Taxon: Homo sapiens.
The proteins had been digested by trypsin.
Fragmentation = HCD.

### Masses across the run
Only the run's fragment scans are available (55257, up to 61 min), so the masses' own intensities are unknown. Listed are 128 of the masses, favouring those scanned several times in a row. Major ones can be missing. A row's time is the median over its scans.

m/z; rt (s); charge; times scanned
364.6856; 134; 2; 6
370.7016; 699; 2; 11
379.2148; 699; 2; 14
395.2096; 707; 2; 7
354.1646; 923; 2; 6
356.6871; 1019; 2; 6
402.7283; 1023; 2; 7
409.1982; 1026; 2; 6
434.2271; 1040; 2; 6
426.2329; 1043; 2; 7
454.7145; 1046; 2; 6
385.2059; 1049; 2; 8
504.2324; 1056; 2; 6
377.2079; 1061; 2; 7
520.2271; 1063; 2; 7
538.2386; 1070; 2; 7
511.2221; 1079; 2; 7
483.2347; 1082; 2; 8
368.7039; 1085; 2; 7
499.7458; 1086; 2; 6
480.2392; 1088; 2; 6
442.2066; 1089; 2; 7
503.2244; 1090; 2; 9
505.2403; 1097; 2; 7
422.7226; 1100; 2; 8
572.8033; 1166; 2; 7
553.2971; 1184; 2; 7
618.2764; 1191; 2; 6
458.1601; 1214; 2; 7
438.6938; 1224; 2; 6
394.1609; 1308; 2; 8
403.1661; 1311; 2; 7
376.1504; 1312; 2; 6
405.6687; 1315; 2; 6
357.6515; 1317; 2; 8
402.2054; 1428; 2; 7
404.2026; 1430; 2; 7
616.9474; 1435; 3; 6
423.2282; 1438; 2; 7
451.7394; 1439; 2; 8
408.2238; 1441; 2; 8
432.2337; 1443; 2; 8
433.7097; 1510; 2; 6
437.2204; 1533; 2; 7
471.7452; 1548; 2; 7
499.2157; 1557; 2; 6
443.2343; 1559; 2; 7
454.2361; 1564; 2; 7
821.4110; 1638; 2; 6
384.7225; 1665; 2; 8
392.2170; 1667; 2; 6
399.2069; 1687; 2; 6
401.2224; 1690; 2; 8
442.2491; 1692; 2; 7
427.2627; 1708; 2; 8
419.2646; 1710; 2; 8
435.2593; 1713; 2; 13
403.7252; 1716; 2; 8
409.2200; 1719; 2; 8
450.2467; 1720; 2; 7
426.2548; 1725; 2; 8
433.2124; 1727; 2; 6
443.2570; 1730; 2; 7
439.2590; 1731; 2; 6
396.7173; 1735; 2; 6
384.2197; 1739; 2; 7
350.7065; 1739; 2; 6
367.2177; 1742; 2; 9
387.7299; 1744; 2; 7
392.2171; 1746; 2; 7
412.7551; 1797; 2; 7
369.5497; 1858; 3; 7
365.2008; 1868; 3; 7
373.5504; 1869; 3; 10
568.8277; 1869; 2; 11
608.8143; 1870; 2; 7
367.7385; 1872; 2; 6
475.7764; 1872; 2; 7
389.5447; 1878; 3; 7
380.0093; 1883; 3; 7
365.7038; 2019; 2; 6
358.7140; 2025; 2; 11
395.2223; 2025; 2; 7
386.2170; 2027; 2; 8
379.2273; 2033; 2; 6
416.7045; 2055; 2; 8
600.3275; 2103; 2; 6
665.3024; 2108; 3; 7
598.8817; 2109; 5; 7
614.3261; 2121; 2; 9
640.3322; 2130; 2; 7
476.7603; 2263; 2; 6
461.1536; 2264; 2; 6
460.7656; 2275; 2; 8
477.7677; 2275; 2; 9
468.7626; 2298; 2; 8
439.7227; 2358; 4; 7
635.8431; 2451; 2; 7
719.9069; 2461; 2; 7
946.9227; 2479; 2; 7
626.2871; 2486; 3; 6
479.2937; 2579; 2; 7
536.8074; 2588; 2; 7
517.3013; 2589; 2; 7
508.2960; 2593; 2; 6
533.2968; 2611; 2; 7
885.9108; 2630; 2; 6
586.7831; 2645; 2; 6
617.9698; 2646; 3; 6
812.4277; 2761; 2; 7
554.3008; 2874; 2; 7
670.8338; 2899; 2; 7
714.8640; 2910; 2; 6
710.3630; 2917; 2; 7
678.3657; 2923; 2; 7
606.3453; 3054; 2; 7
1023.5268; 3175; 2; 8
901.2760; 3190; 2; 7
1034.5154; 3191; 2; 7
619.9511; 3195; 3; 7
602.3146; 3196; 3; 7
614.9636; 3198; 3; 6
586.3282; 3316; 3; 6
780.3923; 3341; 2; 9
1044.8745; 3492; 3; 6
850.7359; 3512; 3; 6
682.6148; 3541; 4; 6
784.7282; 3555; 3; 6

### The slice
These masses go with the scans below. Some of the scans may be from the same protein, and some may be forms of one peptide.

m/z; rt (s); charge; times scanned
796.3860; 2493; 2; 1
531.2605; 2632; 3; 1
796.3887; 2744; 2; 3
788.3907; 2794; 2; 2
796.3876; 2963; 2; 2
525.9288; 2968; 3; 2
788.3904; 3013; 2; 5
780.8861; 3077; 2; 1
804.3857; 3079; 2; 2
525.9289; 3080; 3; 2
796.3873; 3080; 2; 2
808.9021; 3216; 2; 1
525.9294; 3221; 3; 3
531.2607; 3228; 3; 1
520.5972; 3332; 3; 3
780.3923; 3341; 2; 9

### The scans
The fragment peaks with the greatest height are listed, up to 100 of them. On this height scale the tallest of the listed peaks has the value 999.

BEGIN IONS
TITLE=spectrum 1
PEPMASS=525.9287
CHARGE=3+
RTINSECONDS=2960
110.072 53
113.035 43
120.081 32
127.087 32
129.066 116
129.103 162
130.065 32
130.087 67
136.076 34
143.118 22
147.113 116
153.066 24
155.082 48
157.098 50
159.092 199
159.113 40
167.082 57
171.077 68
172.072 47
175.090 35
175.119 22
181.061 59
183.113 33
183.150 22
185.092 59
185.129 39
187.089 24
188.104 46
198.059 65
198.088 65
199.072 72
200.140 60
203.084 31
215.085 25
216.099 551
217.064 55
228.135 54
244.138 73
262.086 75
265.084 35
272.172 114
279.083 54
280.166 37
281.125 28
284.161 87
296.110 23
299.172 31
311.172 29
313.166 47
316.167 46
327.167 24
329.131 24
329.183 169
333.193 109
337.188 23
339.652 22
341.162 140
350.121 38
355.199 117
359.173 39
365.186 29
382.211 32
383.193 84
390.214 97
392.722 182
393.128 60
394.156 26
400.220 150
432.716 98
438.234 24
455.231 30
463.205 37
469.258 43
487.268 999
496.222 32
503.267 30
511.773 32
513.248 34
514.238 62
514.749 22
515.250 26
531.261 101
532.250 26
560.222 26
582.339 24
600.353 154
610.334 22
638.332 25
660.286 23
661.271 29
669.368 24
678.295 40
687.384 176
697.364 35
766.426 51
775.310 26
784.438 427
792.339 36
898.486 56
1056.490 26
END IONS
Likeliest peptide: TNLAMM(+15.99)NPSLPGWK
Confidence in the match: 0.98
Protein: Phosphoenolpyruvate carboxykinase, cytosolic [GTP] (PCK1, P35558)
Fragment assignments: 487.27: y4 | 216.10: b2 | 784.44: y7 | 159.09: imm W | 392.72: y7^2 | 687.38: y6 | 329.18: b3 | 129.10: y1-H2O | 600.35: y5 | 400.22: b4 | 341.16: internal PGW | 355.20: internal SLPG | 147.11: y1 | 333.19: y2 | 531.26: b5 | 390.21: y3 | 383.19: b4-NH3 | 262.09: internal M(+15.99)N | 244.14: y4^2 | 199.07: b2-NH3 | 130.09: y1-NH3 | 198.09: b2-H2O | 514.24: b5-NH3 | 200.14: internal NL-CO | 393.13: internal MM(+15.99)N | 185.09: internal PS | 167.08: internal PS-H2O | 898.49: y8 | 228.14: internal NL | 279.08: internal MM(+15.99) | 766.43: y7-H2O | 157.10: internal PS-CO | 155.08: internal PG | 188.10: a2 | 316.17: y2-NH3 | 469.26: y4-H2O | 678.30: b6 | 185.13: internal LA | 350.12: internal AMM(+15.99) | 463.21: internal LAMM(+15.99) | 792.34: b7 | 175.09: internal AM-CO | 513.25: b5-H2O | 382.21: b4-H2O | 127.09: internal PG-CO | 203.08: internal AM | 299.17: internal NLA | 503.27: a5 | 311.17: b3-H2O | 661.27: b6-NH3 | 775.31: b7-NH3 | 515.25: y9-NH3^2+i | 638.33: internal PSLPGW | 669.37: y6-H2O | 660.29: b6-H2O | 514.75: y9-NH3^2

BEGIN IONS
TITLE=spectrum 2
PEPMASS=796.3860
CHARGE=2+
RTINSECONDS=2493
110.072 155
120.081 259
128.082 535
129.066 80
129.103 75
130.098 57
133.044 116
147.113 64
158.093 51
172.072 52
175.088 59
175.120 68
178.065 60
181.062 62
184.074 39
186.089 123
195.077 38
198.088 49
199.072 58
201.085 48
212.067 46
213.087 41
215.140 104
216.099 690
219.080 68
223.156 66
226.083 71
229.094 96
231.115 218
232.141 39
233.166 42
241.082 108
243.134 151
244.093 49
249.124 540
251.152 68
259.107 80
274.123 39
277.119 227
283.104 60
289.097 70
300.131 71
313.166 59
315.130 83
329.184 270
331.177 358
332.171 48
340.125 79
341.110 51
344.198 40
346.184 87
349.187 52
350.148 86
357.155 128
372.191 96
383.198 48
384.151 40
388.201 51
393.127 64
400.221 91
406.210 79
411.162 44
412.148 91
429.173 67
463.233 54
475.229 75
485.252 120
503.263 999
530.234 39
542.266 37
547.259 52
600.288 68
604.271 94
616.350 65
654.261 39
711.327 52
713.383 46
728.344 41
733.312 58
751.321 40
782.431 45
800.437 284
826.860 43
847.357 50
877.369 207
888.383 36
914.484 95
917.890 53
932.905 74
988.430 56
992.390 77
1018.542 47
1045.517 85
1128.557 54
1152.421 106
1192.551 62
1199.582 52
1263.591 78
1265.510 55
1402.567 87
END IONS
Against scan 1, the neutral mass is about 15.99 Da heavier. The peaks in common include scan 1's b2, b3, b4 and y1. Shifted by that mass: that scan's b5 to 547.26, y2 to 349.19, y3 to 406.21, y4 to 503.26, y5 to 616.35.
Likeliest peptide: TNLAM(+15.99)MNPSLPGW(+15.99)K
Confidence in the match: 0.90
Protein: Phosphoenolpyruvate carboxykinase, cytosolic [GTP] (PCK1, P35558)
Fragment assignments: 503.26: y4 | 216.10: b2 | 331.18: y2-H2O | 800.44: y7 | 329.18: b3 | 357.16: internal PGW(+15.99) | 485.25: y4-H2O | 914.48: y8 | 400.22: b4 | 1045.52: y9 | 406.21: y3 | 1263.59: y11 | 129.10: y1-H2O | 616.35: y5 | 147.11: y1 | 393.13: internal M(+15.99)MN | 1192.55: y10 | 199.07: b2-NH3 | 1128.56: y10-CH4SO | 349.19: y2 | 547.26: b5 | 388.20: y3-H2O | 198.09: b2-H2O | 383.20: b4-NH3 | 782.43: y7-H2O | 728.34: b7-CH4SO | 530.23: b5-NH3

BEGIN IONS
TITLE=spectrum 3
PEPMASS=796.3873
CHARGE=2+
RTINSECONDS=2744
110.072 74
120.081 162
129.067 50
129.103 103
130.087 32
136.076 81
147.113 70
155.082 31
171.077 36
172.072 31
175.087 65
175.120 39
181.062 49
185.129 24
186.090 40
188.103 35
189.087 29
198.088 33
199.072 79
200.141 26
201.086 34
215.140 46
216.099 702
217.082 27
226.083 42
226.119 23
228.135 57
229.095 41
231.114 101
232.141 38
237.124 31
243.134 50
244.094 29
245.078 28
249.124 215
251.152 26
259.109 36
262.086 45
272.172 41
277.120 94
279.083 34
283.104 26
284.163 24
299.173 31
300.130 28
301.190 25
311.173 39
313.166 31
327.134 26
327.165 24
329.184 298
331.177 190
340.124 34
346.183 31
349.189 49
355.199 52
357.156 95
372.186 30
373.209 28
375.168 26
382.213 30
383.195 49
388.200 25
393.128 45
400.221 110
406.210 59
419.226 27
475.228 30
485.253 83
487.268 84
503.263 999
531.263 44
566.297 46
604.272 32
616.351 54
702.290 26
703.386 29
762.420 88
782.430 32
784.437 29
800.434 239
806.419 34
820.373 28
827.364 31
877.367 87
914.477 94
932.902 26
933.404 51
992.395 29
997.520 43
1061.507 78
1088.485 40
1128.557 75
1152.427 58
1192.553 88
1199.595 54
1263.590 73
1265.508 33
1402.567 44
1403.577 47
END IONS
Same precursor as scan 2, but 4 min later. A modification may sit on another residue here, which would move the fragments between the two sites. Shared peaks include that scan's y2, y3, y4, y5, y7, y8, y10 and y11.
Likeliest peptide: TNLAMM(+15.99)NPSLPGW(+15.99)K
Confidence in the match: 0.90
Protein: Phosphoenolpyruvate carboxykinase, cytosolic [GTP] (PCK1, P35558)
Fragment assignments: 503.26: y4 | 216.10: b2 | 329.18: b3 | 800.43: y7 | 331.18: y2-H2O | 400.22: b4 | 129.10: y1-H2O | 357.16: internal PGW(+15.99) | 914.48: y8 | 1192.55: y10 | 485.25: y4-H2O | 199.07: b2-NH3 | 1061.51: y9 | 1128.56: y10-CH4SO | 1263.59: y11 | 147.11: y1 | 406.21: y3 | 228.14: internal NL | 616.35: y5 | 1199.60: y11-CH4SO | 355.20: internal SLPG | 383.20: b4-NH3 | 349.19: y2 | 393.13: internal MM(+15.99)N | 262.09: internal M(+15.99)N | 531.26: b5 | 997.52: y9-CH4SO | 311.17: b3-H2O | 188.10: a2 | 279.08: internal MM(+15.99) | 198.09: b2-H2O | 130.09: y1-NH3 | 782.43: y7-H2O | 155.08: internal PG | 299.17: internal NLA | 382.21: b4-H2O | 703.39: y6 | 200.14: internal NL-CO | 301.19: a3 | 388.20: y3-H2O | 185.13: internal LA

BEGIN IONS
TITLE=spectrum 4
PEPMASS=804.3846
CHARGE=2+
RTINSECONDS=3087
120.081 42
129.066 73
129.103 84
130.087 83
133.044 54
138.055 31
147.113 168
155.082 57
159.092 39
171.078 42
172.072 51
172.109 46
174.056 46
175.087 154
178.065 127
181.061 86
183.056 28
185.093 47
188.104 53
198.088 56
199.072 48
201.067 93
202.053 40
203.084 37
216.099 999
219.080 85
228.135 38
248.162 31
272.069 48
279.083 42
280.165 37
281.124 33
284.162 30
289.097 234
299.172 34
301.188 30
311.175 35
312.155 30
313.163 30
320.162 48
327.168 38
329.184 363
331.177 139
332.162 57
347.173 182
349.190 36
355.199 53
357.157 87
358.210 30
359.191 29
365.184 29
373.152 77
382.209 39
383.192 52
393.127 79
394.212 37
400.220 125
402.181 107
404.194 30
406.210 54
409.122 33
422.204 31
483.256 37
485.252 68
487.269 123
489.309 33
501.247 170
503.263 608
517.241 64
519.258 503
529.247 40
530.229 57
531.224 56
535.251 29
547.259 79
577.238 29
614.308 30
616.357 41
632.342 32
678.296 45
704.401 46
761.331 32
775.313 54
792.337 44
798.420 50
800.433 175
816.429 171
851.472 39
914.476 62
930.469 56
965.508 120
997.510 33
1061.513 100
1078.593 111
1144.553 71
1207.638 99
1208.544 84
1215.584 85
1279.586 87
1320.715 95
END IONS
Against scan 3, the neutral mass is about 15.99 Da heavier. Shared peaks include scan 3's b2, b3, b4, y1 and y9. Shifted by that mass: that scan's b5 to 547.26, y2 to 365.18, y3 to 422.20, y4 to 519.26, y5 to 632.34.
Likeliest peptide: TNLAM(+15.99)MNPSLPGW(+31.99)K
Confidence in the match: 0.90
Protein: Phosphoenolpyruvate carboxykinase, cytosolic [GTP] (PCK1, P35558)
Fragment assignments: 216.10: b2 | 519.26: y4 | 329.18: b3 | 347.17: y2-H2O | 816.43: y7 | 501.25: y4-H2O | 147.11: y1 | 400.22: b4 | 1061.51: y9 | 1279.59: y11 | 219.08: internal AM(+15.99) | 1215.58: y11-CH4SO | 1208.54: y10 | 129.10: y1-H2O | 130.09: y1-NH3 | 547.26: b5 | 393.13: internal M(+15.99)MN | 373.15: internal PGW(+31.99) | 1144.55: y10-CH4SO | 332.16: internal LAM(+15.99) | 155.08: internal PG | 530.23: b5-NH3 | 198.09: b2-H2O | 930.47: y8 | 775.31: b7-NH3 | 355.20: internal SLPG | 188.10: a2 | 383.19: b4-NH3 | 798.42: y7-H2O | 199.07: b2-NH3 | 185.09: internal PS | 678.30: b6 | 792.34: b7 | 279.08: internal M(+15.99)M | 529.25: b5-H2O | 382.21: b4-H2O | 159.09: imm W | 228.14: internal NL | 483.26: b5-CH4SO | 311.18: b3-H2O | 299.17: internal NLA | 632.34: y5 | 422.20: y3 | 301.19: a3 | 312.16: b3-NH3 | 404.19: y3-H2O | 365.18: y2

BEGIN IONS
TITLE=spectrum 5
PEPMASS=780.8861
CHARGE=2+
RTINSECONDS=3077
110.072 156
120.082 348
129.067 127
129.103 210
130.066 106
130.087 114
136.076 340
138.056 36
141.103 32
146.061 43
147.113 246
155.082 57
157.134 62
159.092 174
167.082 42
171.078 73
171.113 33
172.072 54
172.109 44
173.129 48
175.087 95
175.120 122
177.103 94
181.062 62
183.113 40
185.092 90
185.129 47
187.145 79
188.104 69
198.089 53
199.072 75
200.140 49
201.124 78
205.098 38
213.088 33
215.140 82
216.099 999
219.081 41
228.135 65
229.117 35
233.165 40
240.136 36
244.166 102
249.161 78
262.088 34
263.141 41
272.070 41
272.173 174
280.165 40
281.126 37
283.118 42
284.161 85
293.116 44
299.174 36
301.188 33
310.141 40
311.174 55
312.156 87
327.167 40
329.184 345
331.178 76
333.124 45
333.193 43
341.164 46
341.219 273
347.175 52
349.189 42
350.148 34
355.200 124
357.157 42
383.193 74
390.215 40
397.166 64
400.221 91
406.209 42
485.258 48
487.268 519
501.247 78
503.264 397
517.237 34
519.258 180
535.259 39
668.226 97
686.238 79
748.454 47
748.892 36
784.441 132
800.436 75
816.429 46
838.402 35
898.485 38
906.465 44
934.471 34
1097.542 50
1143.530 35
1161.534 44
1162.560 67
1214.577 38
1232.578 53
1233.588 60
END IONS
Against scan 1, the neutral mass is about 15.01 Da lighter. The peaks in common include scan 1's b2, b3, b4, y1, y2, y3, y4 and y7.
Likeliest peptide: TNLAMMN(+0.98)PSLPGWK
Confidence in the match: 0.60
Other candidates: none of these, 0.40
Protein: Phosphoenolpyruvate carboxykinase, cytosolic [GTP] (PCK1, P35558), if the peptide is right
Fragment assignments: 216.10: b2 | 487.27: y4 | 329.18: b3 | 147.11: y1 | 129.10: y1-H2O | 159.09: imm W | 784.44: y7 | 355.20: internal SLPG | 130.09: y1-NH3 | 400.22: b4 | 312.16: b3-NH3 | 199.07: b2-NH3 | 383.19: b4-NH3 | 188.10: a2 | 1233.59: y11+i | 311.17: b3-H2O | 1232.58: y11 | 198.09: b2-H2O | 341.16: internal PGW | 333.19: y2 | 390.22: y3 | 1214.58: y11-H2O | 299.17: internal NLA | 1143.53: y10-H2O | 301.19: a3

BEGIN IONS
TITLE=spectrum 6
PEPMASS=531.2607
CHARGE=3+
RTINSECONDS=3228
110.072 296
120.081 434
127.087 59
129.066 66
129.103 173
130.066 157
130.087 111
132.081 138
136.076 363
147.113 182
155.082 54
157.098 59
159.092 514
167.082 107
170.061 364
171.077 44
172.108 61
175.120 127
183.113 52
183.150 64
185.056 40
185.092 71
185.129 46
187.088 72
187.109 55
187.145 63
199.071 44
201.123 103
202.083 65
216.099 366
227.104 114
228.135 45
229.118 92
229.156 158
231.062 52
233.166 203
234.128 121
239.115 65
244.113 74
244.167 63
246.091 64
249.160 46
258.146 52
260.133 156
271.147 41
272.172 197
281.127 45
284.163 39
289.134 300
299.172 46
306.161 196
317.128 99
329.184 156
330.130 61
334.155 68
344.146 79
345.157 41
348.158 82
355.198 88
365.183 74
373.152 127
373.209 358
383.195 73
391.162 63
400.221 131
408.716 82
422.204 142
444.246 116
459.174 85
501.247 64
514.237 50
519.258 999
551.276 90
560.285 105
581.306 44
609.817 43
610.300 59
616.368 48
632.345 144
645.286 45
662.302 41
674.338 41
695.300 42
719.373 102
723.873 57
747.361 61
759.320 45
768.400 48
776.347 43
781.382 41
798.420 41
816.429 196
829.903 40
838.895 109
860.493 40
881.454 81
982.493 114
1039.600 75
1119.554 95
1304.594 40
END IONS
Compared with scan 4, this peptide measures about 15.99 Da lighter. Recurring here: scan 4's b3, b4, y1, y2, y3, y4, y5 and y7. Moved by the same mass: that scan's b6 to 662.30, b7 to 776.35.
Likeliest peptide: TNLAMMNPSLPGW(+31.99)K
Confidence in the match: 0.90
Protein: Phosphoenolpyruvate carboxykinase, cytosolic [GTP] (PCK1, P35558)
Fragment assignments: 519.26: y4 | 159.09: imm W | 216.10: b2 | 816.43: y7 | 147.11: y1 | 129.10: y1-H2O | 329.18: b3 | 260.13: y4^2 | 632.35: y5 | 422.20: y3 | 400.22: b4 | 373.15: internal PGW(+31.99) | 130.09: y1-NH3 | 719.37: y6 | 355.20: internal SLPG | 348.16: y2-NH3 | 408.72: y7^2 | 365.18: y2 | 383.20: b4-NH3 | 501.25: y4-H2O | 514.24: b5-NH3 | 299.17: internal NLA | 759.32: b7-NH3 | 199.07: b2-NH3 | 776.35: b7 | 662.30: b6 | 798.42: y7-H2O

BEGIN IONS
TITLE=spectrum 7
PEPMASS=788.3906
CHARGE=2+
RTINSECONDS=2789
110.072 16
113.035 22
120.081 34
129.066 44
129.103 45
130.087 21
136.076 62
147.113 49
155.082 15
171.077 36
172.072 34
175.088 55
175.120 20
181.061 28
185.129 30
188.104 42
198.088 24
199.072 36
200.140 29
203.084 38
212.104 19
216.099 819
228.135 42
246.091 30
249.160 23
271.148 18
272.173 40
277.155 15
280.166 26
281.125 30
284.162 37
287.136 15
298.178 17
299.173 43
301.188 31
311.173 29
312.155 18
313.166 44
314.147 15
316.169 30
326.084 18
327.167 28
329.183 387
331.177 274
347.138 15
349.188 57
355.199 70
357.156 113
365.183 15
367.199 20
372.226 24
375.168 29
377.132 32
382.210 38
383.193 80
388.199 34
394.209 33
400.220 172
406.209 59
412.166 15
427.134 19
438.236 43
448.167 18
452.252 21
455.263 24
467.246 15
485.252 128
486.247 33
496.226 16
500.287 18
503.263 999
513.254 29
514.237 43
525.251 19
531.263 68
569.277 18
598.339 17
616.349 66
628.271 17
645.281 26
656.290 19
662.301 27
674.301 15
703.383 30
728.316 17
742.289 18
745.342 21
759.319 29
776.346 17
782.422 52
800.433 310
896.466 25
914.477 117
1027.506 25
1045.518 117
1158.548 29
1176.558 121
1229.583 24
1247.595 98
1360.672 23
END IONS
Same neutral mass as scan 1, in a different charge state, but 3 min earlier. A modification may sit on another residue here, which would move the fragments between the two sites. Recurring here: scan 1's b2, b3, b4, b5 and y1.
Likeliest peptide: TNLAMMNPSLPGW(+15.99)K
Confidence in the match: 0.90
Protein: Phosphoenolpyruvate carboxykinase, cytosolic [GTP] (PCK1, P35558)
Fragment assignments: 503.26: y4 | 216.10: b2 | 329.18: b3 | 800.43: y7 | 331.18: y2-H2O | 400.22: b4 | 485.25: y4-H2O | 1176.56: y10 | 1045.52: y9 | 914.48: y8 | 357.16: internal PGW(+15.99) | 1247.60: y11 | 383.19: b4-NH3 | 355.20: internal SLPG | 531.26: b5 | 616.35: y5 | 406.21: y3 | 349.19: y2 | 782.42: y7-H2O | 147.11: y1 | 129.10: y1-H2O | 514.24: b5-NH3 | 299.17: internal NLA | 228.14: internal NL | 188.10: a2 | 203.08: internal AM | 382.21: b4-H2O | 199.07: b2-NH3 | 388.20: y3-H2O | 377.13: internal MMN | 301.19: a3 | 246.09: internal MN | 185.13: internal LA | 703.38: y6 | 316.17: internal LAM | 513.25: b5-H2O | 200.14: internal NL-CO | 1158.55: y10-H2O | 311.17: b3-H2O | 759.32: b7-NH3 | 662.30: b6 | 645.28: b6-NH3 | 280.17: internal PSL-H2O | 896.47: y8-H2O | 1027.51: y9-H2O | 198.09: b2-H2O | 1229.58: y11-H2O | 372.23: a4 | 1360.67: y12 | 130.09: y1-NH3 | 452.25: internal PSLPG | 212.10: internal NP | 448.17: internal AMMN | 312.16: b3-NH3 | 776.35: b7 | 298.18: internal PSL | 155.08: internal PG

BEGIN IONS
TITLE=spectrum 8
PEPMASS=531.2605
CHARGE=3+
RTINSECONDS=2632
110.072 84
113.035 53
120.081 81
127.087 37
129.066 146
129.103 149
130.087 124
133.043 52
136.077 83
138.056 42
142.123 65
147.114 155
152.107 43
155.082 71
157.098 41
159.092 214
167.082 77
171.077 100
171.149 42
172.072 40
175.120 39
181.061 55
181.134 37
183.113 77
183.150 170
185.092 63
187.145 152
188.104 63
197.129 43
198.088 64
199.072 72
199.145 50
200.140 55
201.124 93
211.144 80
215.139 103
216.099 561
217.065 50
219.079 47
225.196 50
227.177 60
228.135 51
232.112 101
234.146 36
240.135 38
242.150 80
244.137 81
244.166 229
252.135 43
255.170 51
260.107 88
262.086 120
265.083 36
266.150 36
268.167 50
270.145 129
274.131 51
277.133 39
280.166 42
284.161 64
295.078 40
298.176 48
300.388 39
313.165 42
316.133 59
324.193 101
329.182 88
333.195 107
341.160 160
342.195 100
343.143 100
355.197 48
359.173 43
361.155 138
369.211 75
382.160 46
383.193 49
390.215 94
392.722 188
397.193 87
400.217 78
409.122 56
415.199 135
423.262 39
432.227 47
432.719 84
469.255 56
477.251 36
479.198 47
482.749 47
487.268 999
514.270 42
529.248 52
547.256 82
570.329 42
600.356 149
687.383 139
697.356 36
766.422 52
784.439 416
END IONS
Same neutral mass as scan 3, at another charge, but 2 min earlier. A modification may sit on another residue here, which would move the fragments between the two sites. The peaks in common include scan 3's b2, b3, b4 and y1.
Likeliest peptide: TNLAM(+15.99)M(+15.99)NPSLPGWK
Confidence in the match: 0.99
Protein: Phosphoenolpyruvate carboxykinase, cytosolic [GTP] (PCK1, P35558)
Fragment assignments: 487.27: y4 | 216.10: b2 | 784.44: y7 | 159.09: imm W | 392.72: y7^2 | 183.15: internal LP-CO | 341.16: internal PGW | 147.11: y1 | 600.36: y5 | 129.10: y1-H2O | 687.38: y6 | 130.09: y1-NH3 | 262.09: internal M(+15.99)N | 333.20: y2 | 390.22: y3 | 201.12: internal SL | 329.18: b3 | 547.26: b5 | 244.14: y4^2 | 211.14: internal LP | 400.22: b4 | 183.11: internal SL-H2O | 167.08: internal PS-H2O | 199.07: b2-NH3 | 155.08: internal PG | 198.09: b2-H2O | 185.09: internal PS | 188.10: a2 | 409.12: internal M(+15.99)M(+15.99)N | 469.26: y4-H2O | 200.14: internal NL-CO | 766.42: y7-H2O | 529.25: b5-H2O | 228.14: internal NL | 268.17: internal LPG | 383.19: b4-NH3 | 355.20: internal SLPG | 298.18: internal PSL | 479.20: internal LAM(+15.99)M(+15.99) | 219.08: internal AM(+15.99) | 280.17: internal PSL-H2O | 157.10: internal PS-CO | 295.08: internal M(+15.99)M(+15.99) | 127.09: internal PG-CO

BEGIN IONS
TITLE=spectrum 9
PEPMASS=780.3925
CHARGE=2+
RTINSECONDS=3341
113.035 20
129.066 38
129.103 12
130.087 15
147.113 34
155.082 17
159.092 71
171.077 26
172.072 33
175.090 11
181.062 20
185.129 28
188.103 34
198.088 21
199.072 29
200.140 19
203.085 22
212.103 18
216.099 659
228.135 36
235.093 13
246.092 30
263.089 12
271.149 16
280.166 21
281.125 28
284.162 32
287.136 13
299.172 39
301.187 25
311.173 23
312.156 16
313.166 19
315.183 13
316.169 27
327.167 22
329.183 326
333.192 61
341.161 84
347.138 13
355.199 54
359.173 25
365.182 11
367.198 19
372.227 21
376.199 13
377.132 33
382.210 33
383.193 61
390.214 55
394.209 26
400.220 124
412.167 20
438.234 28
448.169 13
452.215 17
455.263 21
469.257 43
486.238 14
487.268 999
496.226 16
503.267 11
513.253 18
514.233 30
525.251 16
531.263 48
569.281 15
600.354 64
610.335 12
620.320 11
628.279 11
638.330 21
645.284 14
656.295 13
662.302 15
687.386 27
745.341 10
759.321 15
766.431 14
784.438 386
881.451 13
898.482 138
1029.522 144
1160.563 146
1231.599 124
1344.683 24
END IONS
Relative to scan 1, this peptide measures about 15.99 Da lighter. Shared peaks include that scan's y1, y2, y3, y4, y5, y6, y7 and y8. Moved by the same mass: scan 1's b6 to 662.30.
Likeliest peptide: TNLAMMNPSLPGWK
Confidence in the match: 0.99
Protein: Phosphoenolpyruvate carboxykinase, cytosolic [GTP] (PCK1, P35558)
Fragment assignments: 487.27: y4 | 216.10: b2 | 784.44: y7 | 329.18: b3 | 1160.56: y10 | 1029.52: y9 | 898.48: y8 | 1231.60: y11 | 400.22: b4 | 341.16: internal PGW | 159.09: imm W | 600.35: y5 | 333.19: y2 | 383.19: b4-NH3 | 390.21: y3 | 355.20: internal SLPG | 531.26: b5 | 469.26: y4-H2O | 299.17: internal NLA | 228.14: internal NL | 188.10: a2 | 147.11: y1 | 382.21: b4-H2O | 377.13: internal MMN | 246.09: internal MN | 514.23: b5-NH3 | 199.07: b2-NH3 | 185.13: internal LA | 687.39: y6 | 316.17: y2-NH3 | 301.19: a3 | 1344.68: y12 | 311.17: b3-H2O | 203.09: internal AM | 198.09: b2-H2O | 372.23: a4 | 638.33: internal PSLPGW | 200.14: internal NL-CO | 212.10: internal NP | 513.25: b5-H2O | 155.08: internal PG | 312.16: b3-NH3 | 662.30: b6 | 759.32: b7-NH3 | 130.09: y1-NH3 | 766.43: y7-H2O | 881.45: y8-NH3 | 448.17: internal AMMN | 315.18: y2-H2O | 235.09: internal MM-CO | 129.10: y1-H2O | 263.09: internal MM | 503.27: a5 | 175.09: internal AM-CO

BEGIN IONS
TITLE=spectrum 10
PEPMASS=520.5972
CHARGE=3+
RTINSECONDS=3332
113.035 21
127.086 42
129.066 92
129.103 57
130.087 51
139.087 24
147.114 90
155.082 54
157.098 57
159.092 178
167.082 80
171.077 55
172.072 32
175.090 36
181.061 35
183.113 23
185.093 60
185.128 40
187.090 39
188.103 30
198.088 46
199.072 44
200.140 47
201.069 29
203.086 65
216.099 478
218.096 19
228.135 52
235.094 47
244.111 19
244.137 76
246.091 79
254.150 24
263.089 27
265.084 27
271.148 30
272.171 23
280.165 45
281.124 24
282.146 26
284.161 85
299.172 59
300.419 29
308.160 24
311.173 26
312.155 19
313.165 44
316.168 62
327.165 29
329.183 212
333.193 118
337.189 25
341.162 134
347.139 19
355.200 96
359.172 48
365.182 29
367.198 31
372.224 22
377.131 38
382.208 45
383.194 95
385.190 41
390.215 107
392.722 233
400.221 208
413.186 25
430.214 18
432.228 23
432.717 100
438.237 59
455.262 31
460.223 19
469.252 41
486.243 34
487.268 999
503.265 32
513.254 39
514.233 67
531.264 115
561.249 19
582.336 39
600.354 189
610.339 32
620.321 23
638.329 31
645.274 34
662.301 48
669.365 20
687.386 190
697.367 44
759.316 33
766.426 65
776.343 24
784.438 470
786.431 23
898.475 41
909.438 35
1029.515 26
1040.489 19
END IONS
Same neutral mass as scan 9, at another charge and at about the same time. The peaks in common include that scan's y2, y3, y4, y5, y6, y7, y8 and y9.
Likeliest peptide: TNLAMMNPSLPGWK
Confidence in the match: 0.99
Protein: Phosphoenolpyruvate carboxykinase, cytosolic [GTP] (PCK1, P35558)
Fragment assignments: 487.27: y4 | 216.10: b2 | 784.44: y7 | 392.72: y7^2 | 329.18: b3 | 400.22: b4 | 687.39: y6 | 600.35: y5 | 159.09: imm W | 341.16: internal PGW | 333.19: y2 | 531.26: b5 | 390.22: y3 | 355.20: internal SLPG | 383.19: b4-NH3 | 147.11: y1 | 167.08: internal PS-H2O | 246.09: internal MN | 244.14: y4^2 | 514.23: b5-NH3 | 203.09: internal AM | 766.43: y7-H2O | 316.17: y2-NH3 | 185.09: internal PS | 299.17: internal NLA | 157.10: internal PS-CO | 129.10: y1-H2O | 155.08: internal PG | 228.14: internal NL | 130.09: y1-NH3 | 662.30: b6 | 200.14: internal NL-CO | 235.09: internal MM-CO | 198.09: b2-H2O | 382.21: b4-H2O | 199.07: b2-NH3 | 127.09: internal PG-CO | 898.48: y8 | 185.13: internal LA | 513.25: b5-H2O | 377.13: internal MMN | 175.09: internal AM-CO | 645.27: b6-NH3 | 759.32: b7-NH3 | 503.27: a5 | 638.33: internal PSLPGW | 188.10: a2 | 263.09: internal MM | 1029.52: y9 | 311.17: b3-H2O | 776.34: b7 | 372.22: a4 | 218.10: internal MN-CO | 244.11: internal GW | 312.16: b3-NH3 | 430.21: internal NLAM

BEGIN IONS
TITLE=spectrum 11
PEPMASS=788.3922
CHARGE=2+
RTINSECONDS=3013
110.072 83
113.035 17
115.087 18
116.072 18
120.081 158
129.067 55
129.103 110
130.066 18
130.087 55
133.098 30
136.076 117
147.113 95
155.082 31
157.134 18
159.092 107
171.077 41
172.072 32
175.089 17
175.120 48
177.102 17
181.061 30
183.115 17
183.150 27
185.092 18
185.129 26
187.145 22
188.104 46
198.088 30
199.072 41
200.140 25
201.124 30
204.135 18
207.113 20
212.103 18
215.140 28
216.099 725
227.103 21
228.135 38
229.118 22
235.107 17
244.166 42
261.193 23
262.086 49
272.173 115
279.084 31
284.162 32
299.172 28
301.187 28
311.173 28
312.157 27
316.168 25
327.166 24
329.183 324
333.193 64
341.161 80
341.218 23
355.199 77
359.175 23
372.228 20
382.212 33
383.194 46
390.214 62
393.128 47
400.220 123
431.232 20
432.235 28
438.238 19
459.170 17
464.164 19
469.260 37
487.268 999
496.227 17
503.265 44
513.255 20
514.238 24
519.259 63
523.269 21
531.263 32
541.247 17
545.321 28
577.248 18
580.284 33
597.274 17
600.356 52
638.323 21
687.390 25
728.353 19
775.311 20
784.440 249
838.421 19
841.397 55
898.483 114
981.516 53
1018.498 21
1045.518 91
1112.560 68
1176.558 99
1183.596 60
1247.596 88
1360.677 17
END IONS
The same precursor as scan 7, but 4 min later. A modification may sit on another residue here, which would move the fragments between the two sites. Shared peaks include scan 7's b3, b4, b5, y1, y9, y10, y11 and y12.
Likeliest peptide: TNLAMM(+15.99)NPSLPGWK
Confidence in the match: 0.99
Protein: Phosphoenolpyruvate carboxykinase, cytosolic [GTP] (PCK1, P35558)
Fragment assignments: 487.27: y4 | 216.10: b2 | 329.18: b3 | 784.44: y7 | 400.22: b4 | 898.48: y8 | 129.10: y1-H2O | 159.09: imm W | 1176.56: y10 | 147.11: y1 | 1045.52: y9 | 1247.60: y11 | 341.16: internal PGW | 355.20: internal SLPG | 1112.56: y10-CH4SO | 333.19: y2 | 390.21: y3 | 1183.60: y11-CH4SO | 130.09: y1-NH3 | 981.52: y9-CH4SO | 600.36: y5 | 262.09: internal M(+15.99)N | 393.13: internal MM(+15.99)N | 383.19: b4-NH3 | 188.10: a2 | 503.27: a5 | 199.07: b2-NH3 | 228.14: internal NL | 469.26: y4-H2O | 382.21: b4-H2O | 531.26: b5 | 155.08: internal PG | 279.08: internal MM(+15.99) | 201.12: internal SL | 198.09: b2-H2O | 311.17: b3-H2O | 299.17: internal NLA | 301.19: a3 | 312.16: b3-NH3 | 185.13: internal LA | 687.39: y6 | 200.14: internal NL-CO | 316.17: y2-NH3 | 514.24: b5-NH3 | 513.26: b5-H2O | 775.31: b7-NH3 | 372.23: a4 | 464.16: internal AMM(+15.99)N | 185.09: internal PS | 212.10: internal NP | 157.13: internal LA-CO | 1360.68: y12 | 183.12: internal SL-H2O

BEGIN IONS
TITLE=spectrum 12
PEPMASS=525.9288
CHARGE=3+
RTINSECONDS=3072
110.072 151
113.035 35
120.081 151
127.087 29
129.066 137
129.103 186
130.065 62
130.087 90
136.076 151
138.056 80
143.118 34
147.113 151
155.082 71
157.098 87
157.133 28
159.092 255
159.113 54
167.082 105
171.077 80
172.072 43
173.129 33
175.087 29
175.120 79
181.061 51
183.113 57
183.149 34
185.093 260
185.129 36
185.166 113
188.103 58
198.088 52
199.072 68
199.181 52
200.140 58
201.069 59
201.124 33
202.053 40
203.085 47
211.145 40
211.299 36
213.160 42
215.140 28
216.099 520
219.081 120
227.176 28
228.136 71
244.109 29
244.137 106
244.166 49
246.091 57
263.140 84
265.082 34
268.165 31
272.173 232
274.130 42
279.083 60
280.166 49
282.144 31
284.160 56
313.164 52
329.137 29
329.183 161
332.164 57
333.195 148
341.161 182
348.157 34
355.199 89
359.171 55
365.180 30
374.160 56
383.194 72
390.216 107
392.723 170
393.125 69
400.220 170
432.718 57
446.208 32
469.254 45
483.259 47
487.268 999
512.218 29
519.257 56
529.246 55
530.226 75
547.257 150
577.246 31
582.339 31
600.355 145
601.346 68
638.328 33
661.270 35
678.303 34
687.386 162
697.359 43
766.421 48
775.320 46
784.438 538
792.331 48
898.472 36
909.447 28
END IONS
The same precursor as scan 1, but 2 min later. A modification may sit on another residue here, which would move the fragments between the two sites. The peaks in common include scan 1's y2, y3, y4, y4^2, y5, y6, y7 and y7^2.
Likeliest peptide: TNLAM(+15.99)MNPSLPGWK
Confidence in the match: 0.98
Protein: Phosphoenolpyruvate carboxykinase, cytosolic [GTP] (PCK1, P35558)
Fragment assignments: 487.27: y4 | 784.44: y7 | 216.10: b2 | 185.09: internal PS | 159.09: imm W | 129.10: y1-H2O | 341.16: internal PGW | 400.22: b4 | 392.72: y7^2 | 687.39: y6 | 329.18: b3 | 147.11: y1 | 547.26: b5 | 333.20: y2 | 600.36: y5 | 219.08: internal AM(+15.99) | 390.22: y3 | 244.14: y4^2 | 167.08: internal PS-H2O | 130.09: y1-NH3 | 355.20: internal SLPG | 157.10: internal PS-CO | 530.23: b5-NH3 | 383.19: b4-NH3 | 228.14: internal NL | 155.08: internal PG | 393.13: internal M(+15.99)MN | 199.07: b2-NH3 | 279.08: internal M(+15.99)M | 188.10: a2 | 200.14: internal NL-CO | 332.16: internal LAM(+15.99) | 246.09: internal MN | 183.11: internal SL-H2O | 529.25: b5-H2O | 198.09: b2-H2O | 766.42: y7-H2O | 483.26: b5-CH4SO | 775.32: b7-NH3 | 211.15: internal LP | 185.13: internal LA | 661.27: b6-NH3 | 183.15: internal LP-CO | 678.30: b6 | 638.33: internal PSLPGW | 201.12: internal SL | 173.13: internal SL-CO | 446.21: internal NLAM(+15.99) | 268.17: internal LPG | 127.09: internal PG-CO | 244.11: internal GW | 157.13: internal LA-CO

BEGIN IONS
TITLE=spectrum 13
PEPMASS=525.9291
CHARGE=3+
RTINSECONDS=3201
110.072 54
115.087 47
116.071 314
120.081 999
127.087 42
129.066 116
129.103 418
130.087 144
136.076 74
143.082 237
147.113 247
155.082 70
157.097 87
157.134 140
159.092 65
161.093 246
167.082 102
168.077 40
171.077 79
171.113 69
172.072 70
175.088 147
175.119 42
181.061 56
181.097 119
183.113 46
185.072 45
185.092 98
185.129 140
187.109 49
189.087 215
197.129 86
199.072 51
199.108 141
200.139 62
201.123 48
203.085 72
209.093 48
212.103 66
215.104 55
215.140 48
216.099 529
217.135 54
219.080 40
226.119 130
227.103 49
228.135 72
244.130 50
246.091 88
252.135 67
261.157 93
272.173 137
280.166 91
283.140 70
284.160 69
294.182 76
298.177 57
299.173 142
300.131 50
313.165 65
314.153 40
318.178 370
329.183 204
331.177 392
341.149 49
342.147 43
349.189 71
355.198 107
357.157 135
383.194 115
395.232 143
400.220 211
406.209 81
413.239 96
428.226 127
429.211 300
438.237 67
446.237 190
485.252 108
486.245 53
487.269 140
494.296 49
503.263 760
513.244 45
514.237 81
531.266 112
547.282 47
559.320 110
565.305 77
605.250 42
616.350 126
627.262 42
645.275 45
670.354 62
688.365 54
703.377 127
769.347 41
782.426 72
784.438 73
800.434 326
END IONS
Same precursor as scan 12, but 2 min later. A modification may sit on another residue here, which would move the fragments between the two sites. Recurring here: that scan's b2, b3, b4 and y1.
Likeliest peptide: TNLAMMNPSLPGW(+15.99)K
Confidence in the match: 0.85
Other candidates: none of these, 0.15
Protein: Phosphoenolpyruvate carboxykinase, cytosolic [GTP] (PCK1, P35558)
Fragment assignments: 503.26: y4 | 216.10: b2 | 129.10: y1-H2O | 331.18: y2-H2O | 800.43: y7 | 147.11: y1 | 400.22: b4 | 329.18: b3 | 130.09: y1-NH3 | 395.23: internal PSLP | 299.17: internal NLA | 357.16: internal PGW(+15.99) | 703.38: y6 | 616.35: y5 | 383.19: b4-NH3 | 531.27: b5 | 485.25: y4-H2O | 355.20: internal SLPG | 280.17: internal PSL-H2O | 514.24: b5-NH3 | 406.21: y3 | 782.43: y7-H2O | 349.19: y2 | 252.14: y4^2 | 159.09: imm W | 298.18: internal PSL | 199.07: b2-NH3 | 645.28: b6-NH3

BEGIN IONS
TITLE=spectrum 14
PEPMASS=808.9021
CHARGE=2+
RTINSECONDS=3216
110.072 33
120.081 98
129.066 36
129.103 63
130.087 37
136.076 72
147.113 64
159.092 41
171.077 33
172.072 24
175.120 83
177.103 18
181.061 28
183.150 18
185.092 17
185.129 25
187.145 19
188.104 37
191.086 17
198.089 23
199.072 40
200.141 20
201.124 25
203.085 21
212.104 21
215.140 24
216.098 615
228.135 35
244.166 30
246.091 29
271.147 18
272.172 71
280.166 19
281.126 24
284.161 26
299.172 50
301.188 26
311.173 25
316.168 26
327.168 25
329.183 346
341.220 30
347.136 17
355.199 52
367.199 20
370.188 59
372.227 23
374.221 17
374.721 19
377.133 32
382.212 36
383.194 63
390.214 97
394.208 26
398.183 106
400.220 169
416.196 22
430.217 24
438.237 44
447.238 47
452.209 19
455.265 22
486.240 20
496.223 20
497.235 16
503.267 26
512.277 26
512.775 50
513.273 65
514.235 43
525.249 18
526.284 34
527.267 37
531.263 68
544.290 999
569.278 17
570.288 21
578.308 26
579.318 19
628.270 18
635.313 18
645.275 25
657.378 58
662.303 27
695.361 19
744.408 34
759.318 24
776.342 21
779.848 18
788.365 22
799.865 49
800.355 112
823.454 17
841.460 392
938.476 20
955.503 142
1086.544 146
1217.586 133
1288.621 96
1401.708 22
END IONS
Likeliest peptide: unknown

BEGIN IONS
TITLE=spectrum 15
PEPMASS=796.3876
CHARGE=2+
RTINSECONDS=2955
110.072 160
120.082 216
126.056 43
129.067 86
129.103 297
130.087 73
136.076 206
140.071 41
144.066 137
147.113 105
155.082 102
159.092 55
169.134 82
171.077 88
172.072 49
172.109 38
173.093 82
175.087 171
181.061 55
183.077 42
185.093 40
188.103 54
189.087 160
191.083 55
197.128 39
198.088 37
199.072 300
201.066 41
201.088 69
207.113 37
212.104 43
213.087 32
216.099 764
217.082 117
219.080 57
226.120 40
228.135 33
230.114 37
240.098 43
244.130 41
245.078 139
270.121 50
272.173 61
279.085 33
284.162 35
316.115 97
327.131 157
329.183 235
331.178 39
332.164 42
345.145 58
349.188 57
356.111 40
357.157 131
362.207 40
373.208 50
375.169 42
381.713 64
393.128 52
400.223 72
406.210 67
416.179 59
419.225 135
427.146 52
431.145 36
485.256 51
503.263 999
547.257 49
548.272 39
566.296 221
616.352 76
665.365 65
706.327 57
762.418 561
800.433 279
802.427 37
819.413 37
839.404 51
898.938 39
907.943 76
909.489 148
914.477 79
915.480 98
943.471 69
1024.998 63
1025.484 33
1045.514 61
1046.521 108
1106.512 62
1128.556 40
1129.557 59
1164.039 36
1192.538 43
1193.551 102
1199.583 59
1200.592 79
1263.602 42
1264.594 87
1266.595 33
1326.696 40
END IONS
The same precursor as scan 3, but 4 min later. A modification may sit on another residue here, which would move the fragments between the two sites. The peaks in common include scan 3's y1, y2, y3, y4, y5, y7, y8 and y11.
Likeliest peptide: TNLAM(+15.99)MNPSLPGW(+15.99)K
Confidence in the match: 0.90
Protein: Phosphoenolpyruvate carboxykinase, cytosolic [GTP] (PCK1, P35558)
Fragment assignments: 503.26: y4 | 216.10: b2 | 199.07: b2-NH3 | 129.10: y1-H2O | 800.43: y7 | 329.18: b3 | 357.16: internal PGW(+15.99) | 147.11: y1 | 914.48: y8 | 616.35: y5 | 130.09: y1-NH3 | 400.22: b4 | 406.21: y3 | 1045.51: y9 | 349.19: y2 | 159.09: imm W | 188.10: a2 | 393.13: internal M(+15.99)MN | 485.26: y4-H2O | 547.26: b5 | 332.16: y2-NH3 | 1263.60: y11 | 1128.56: y10-CH4SO | 331.18: y2-H2O | 198.09: b2-H2O

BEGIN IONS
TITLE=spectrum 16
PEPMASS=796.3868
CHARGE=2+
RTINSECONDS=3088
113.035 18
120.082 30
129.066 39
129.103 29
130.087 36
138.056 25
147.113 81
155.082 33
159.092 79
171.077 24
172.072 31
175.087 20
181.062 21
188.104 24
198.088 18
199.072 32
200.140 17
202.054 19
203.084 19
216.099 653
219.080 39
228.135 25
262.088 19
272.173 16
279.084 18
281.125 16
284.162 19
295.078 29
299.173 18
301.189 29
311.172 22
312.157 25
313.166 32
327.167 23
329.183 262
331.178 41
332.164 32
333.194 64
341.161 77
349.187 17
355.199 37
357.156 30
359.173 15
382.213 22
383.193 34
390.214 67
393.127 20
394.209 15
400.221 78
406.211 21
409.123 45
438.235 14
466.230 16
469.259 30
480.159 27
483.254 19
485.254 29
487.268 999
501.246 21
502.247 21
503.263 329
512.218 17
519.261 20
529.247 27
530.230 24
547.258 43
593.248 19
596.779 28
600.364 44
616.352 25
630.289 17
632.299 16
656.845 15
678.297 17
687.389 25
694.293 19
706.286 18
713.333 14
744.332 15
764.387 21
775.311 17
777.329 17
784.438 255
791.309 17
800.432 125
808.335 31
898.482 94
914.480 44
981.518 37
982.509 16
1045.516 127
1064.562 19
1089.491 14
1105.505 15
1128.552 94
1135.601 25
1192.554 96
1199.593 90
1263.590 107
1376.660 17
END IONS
Same neutral mass as scan 8, at another charge, but 8 min later. Shared peaks include scan 8's b4, b5, y1, y2, y3, y4, y6 and y7.
Likeliest peptide: TNLAM(+15.99)M(+15.99)NPSLPGWK
Confidence in the match: 0.99
Protein: Phosphoenolpyruvate carboxykinase, cytosolic [GTP] (PCK1, P35558)
Fragment assignments: 487.27: y4 | 216.10: b2 | 329.18: b3 | 784.44: y7 | 1045.52: y9 | 1263.59: y11 | 1192.55: y10 | 1128.55: y10-CH4SO | 898.48: y8 | 1199.59: y11-CH4SO | 147.11: y1 | 159.09: imm W | 400.22: b4 | 341.16: internal PGW | 390.21: y3 | 333.19: y2 | 409.12: internal M(+15.99)M(+15.99)N | 547.26: b5 | 219.08: internal AM(+15.99) | 355.20: internal SLPG | 981.52: y9-CH4SO | 130.09: y1-NH3 | 383.19: b4-NH3 | 155.08: internal PG | 199.07: b2-NH3 | 332.16: internal LAM(+15.99) | 808.34: b7 | 469.26: y4-H2O | 301.19: a3 | 295.08: internal M(+15.99)M(+15.99) | 129.10: y1-H2O | 596.78: y10^2 | 529.25: b5-H2O | 480.16: internal AM(+15.99)M(+15.99)N | 687.39: y6 | 228.14: internal NL | 312.16: b3-NH3 | 188.10: a2 | 530.23: b5-NH3 | 382.21: b4-H2O | 311.17: b3-H2O | 764.39: prec-CH4SO^2 | 519.26: a5 | 694.29: b6 | 483.25: b5-CH4SO | 262.09: internal M(+15.99)N | 198.09: b2-H2O | 299.17: internal NLA | 200.14: internal NL-CO | 791.31: b7-NH3 | 632.30: y11^2 | 744.33: b7-CH4SO | 1105.51: b10

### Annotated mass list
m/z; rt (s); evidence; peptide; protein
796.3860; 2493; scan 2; TNLAM(+15.99)MNPSLPGW(+15.99)K; PCK1
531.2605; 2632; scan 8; TNLAM(+15.99)M(+15.99)NPSLPGWK; PCK1
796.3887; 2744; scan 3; TNLAMM(+15.99)NPSLPGW(+15.99)K; PCK1
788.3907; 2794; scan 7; TNLAMMNPSLPGW(+15.99)K; PCK1
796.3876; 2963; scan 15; TNLAM(+15.99)MNPSLPGW(+15.99)K; PCK1
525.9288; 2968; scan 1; TNLAMM(+15.99)NPSLPGWK; PCK1
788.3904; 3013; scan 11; TNLAMM(+15.99)NPSLPGWK; PCK1
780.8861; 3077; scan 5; TNLAMMN(+0.98)PSLPGWK (uncertain); PCK1, if the peptide is right
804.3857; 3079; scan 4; TNLAM(+15.99)MNPSLPGW(+31.99)K; PCK1
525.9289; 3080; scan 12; TNLAM(+15.99)MNPSLPGWK; PCK1
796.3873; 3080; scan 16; TNLAM(+15.99)M(+15.99)NPSLPGWK; PCK1
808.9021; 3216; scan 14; unlabelled; -
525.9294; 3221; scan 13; TNLAMMNPSLPGW(+15.99)K; PCK1
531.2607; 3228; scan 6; TNLAMMNPSLPGW(+31.99)K; PCK1
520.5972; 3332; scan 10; TNLAMMNPSLPGWK; PCK1
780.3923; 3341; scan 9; TNLAMMNPSLPGWK; PCK1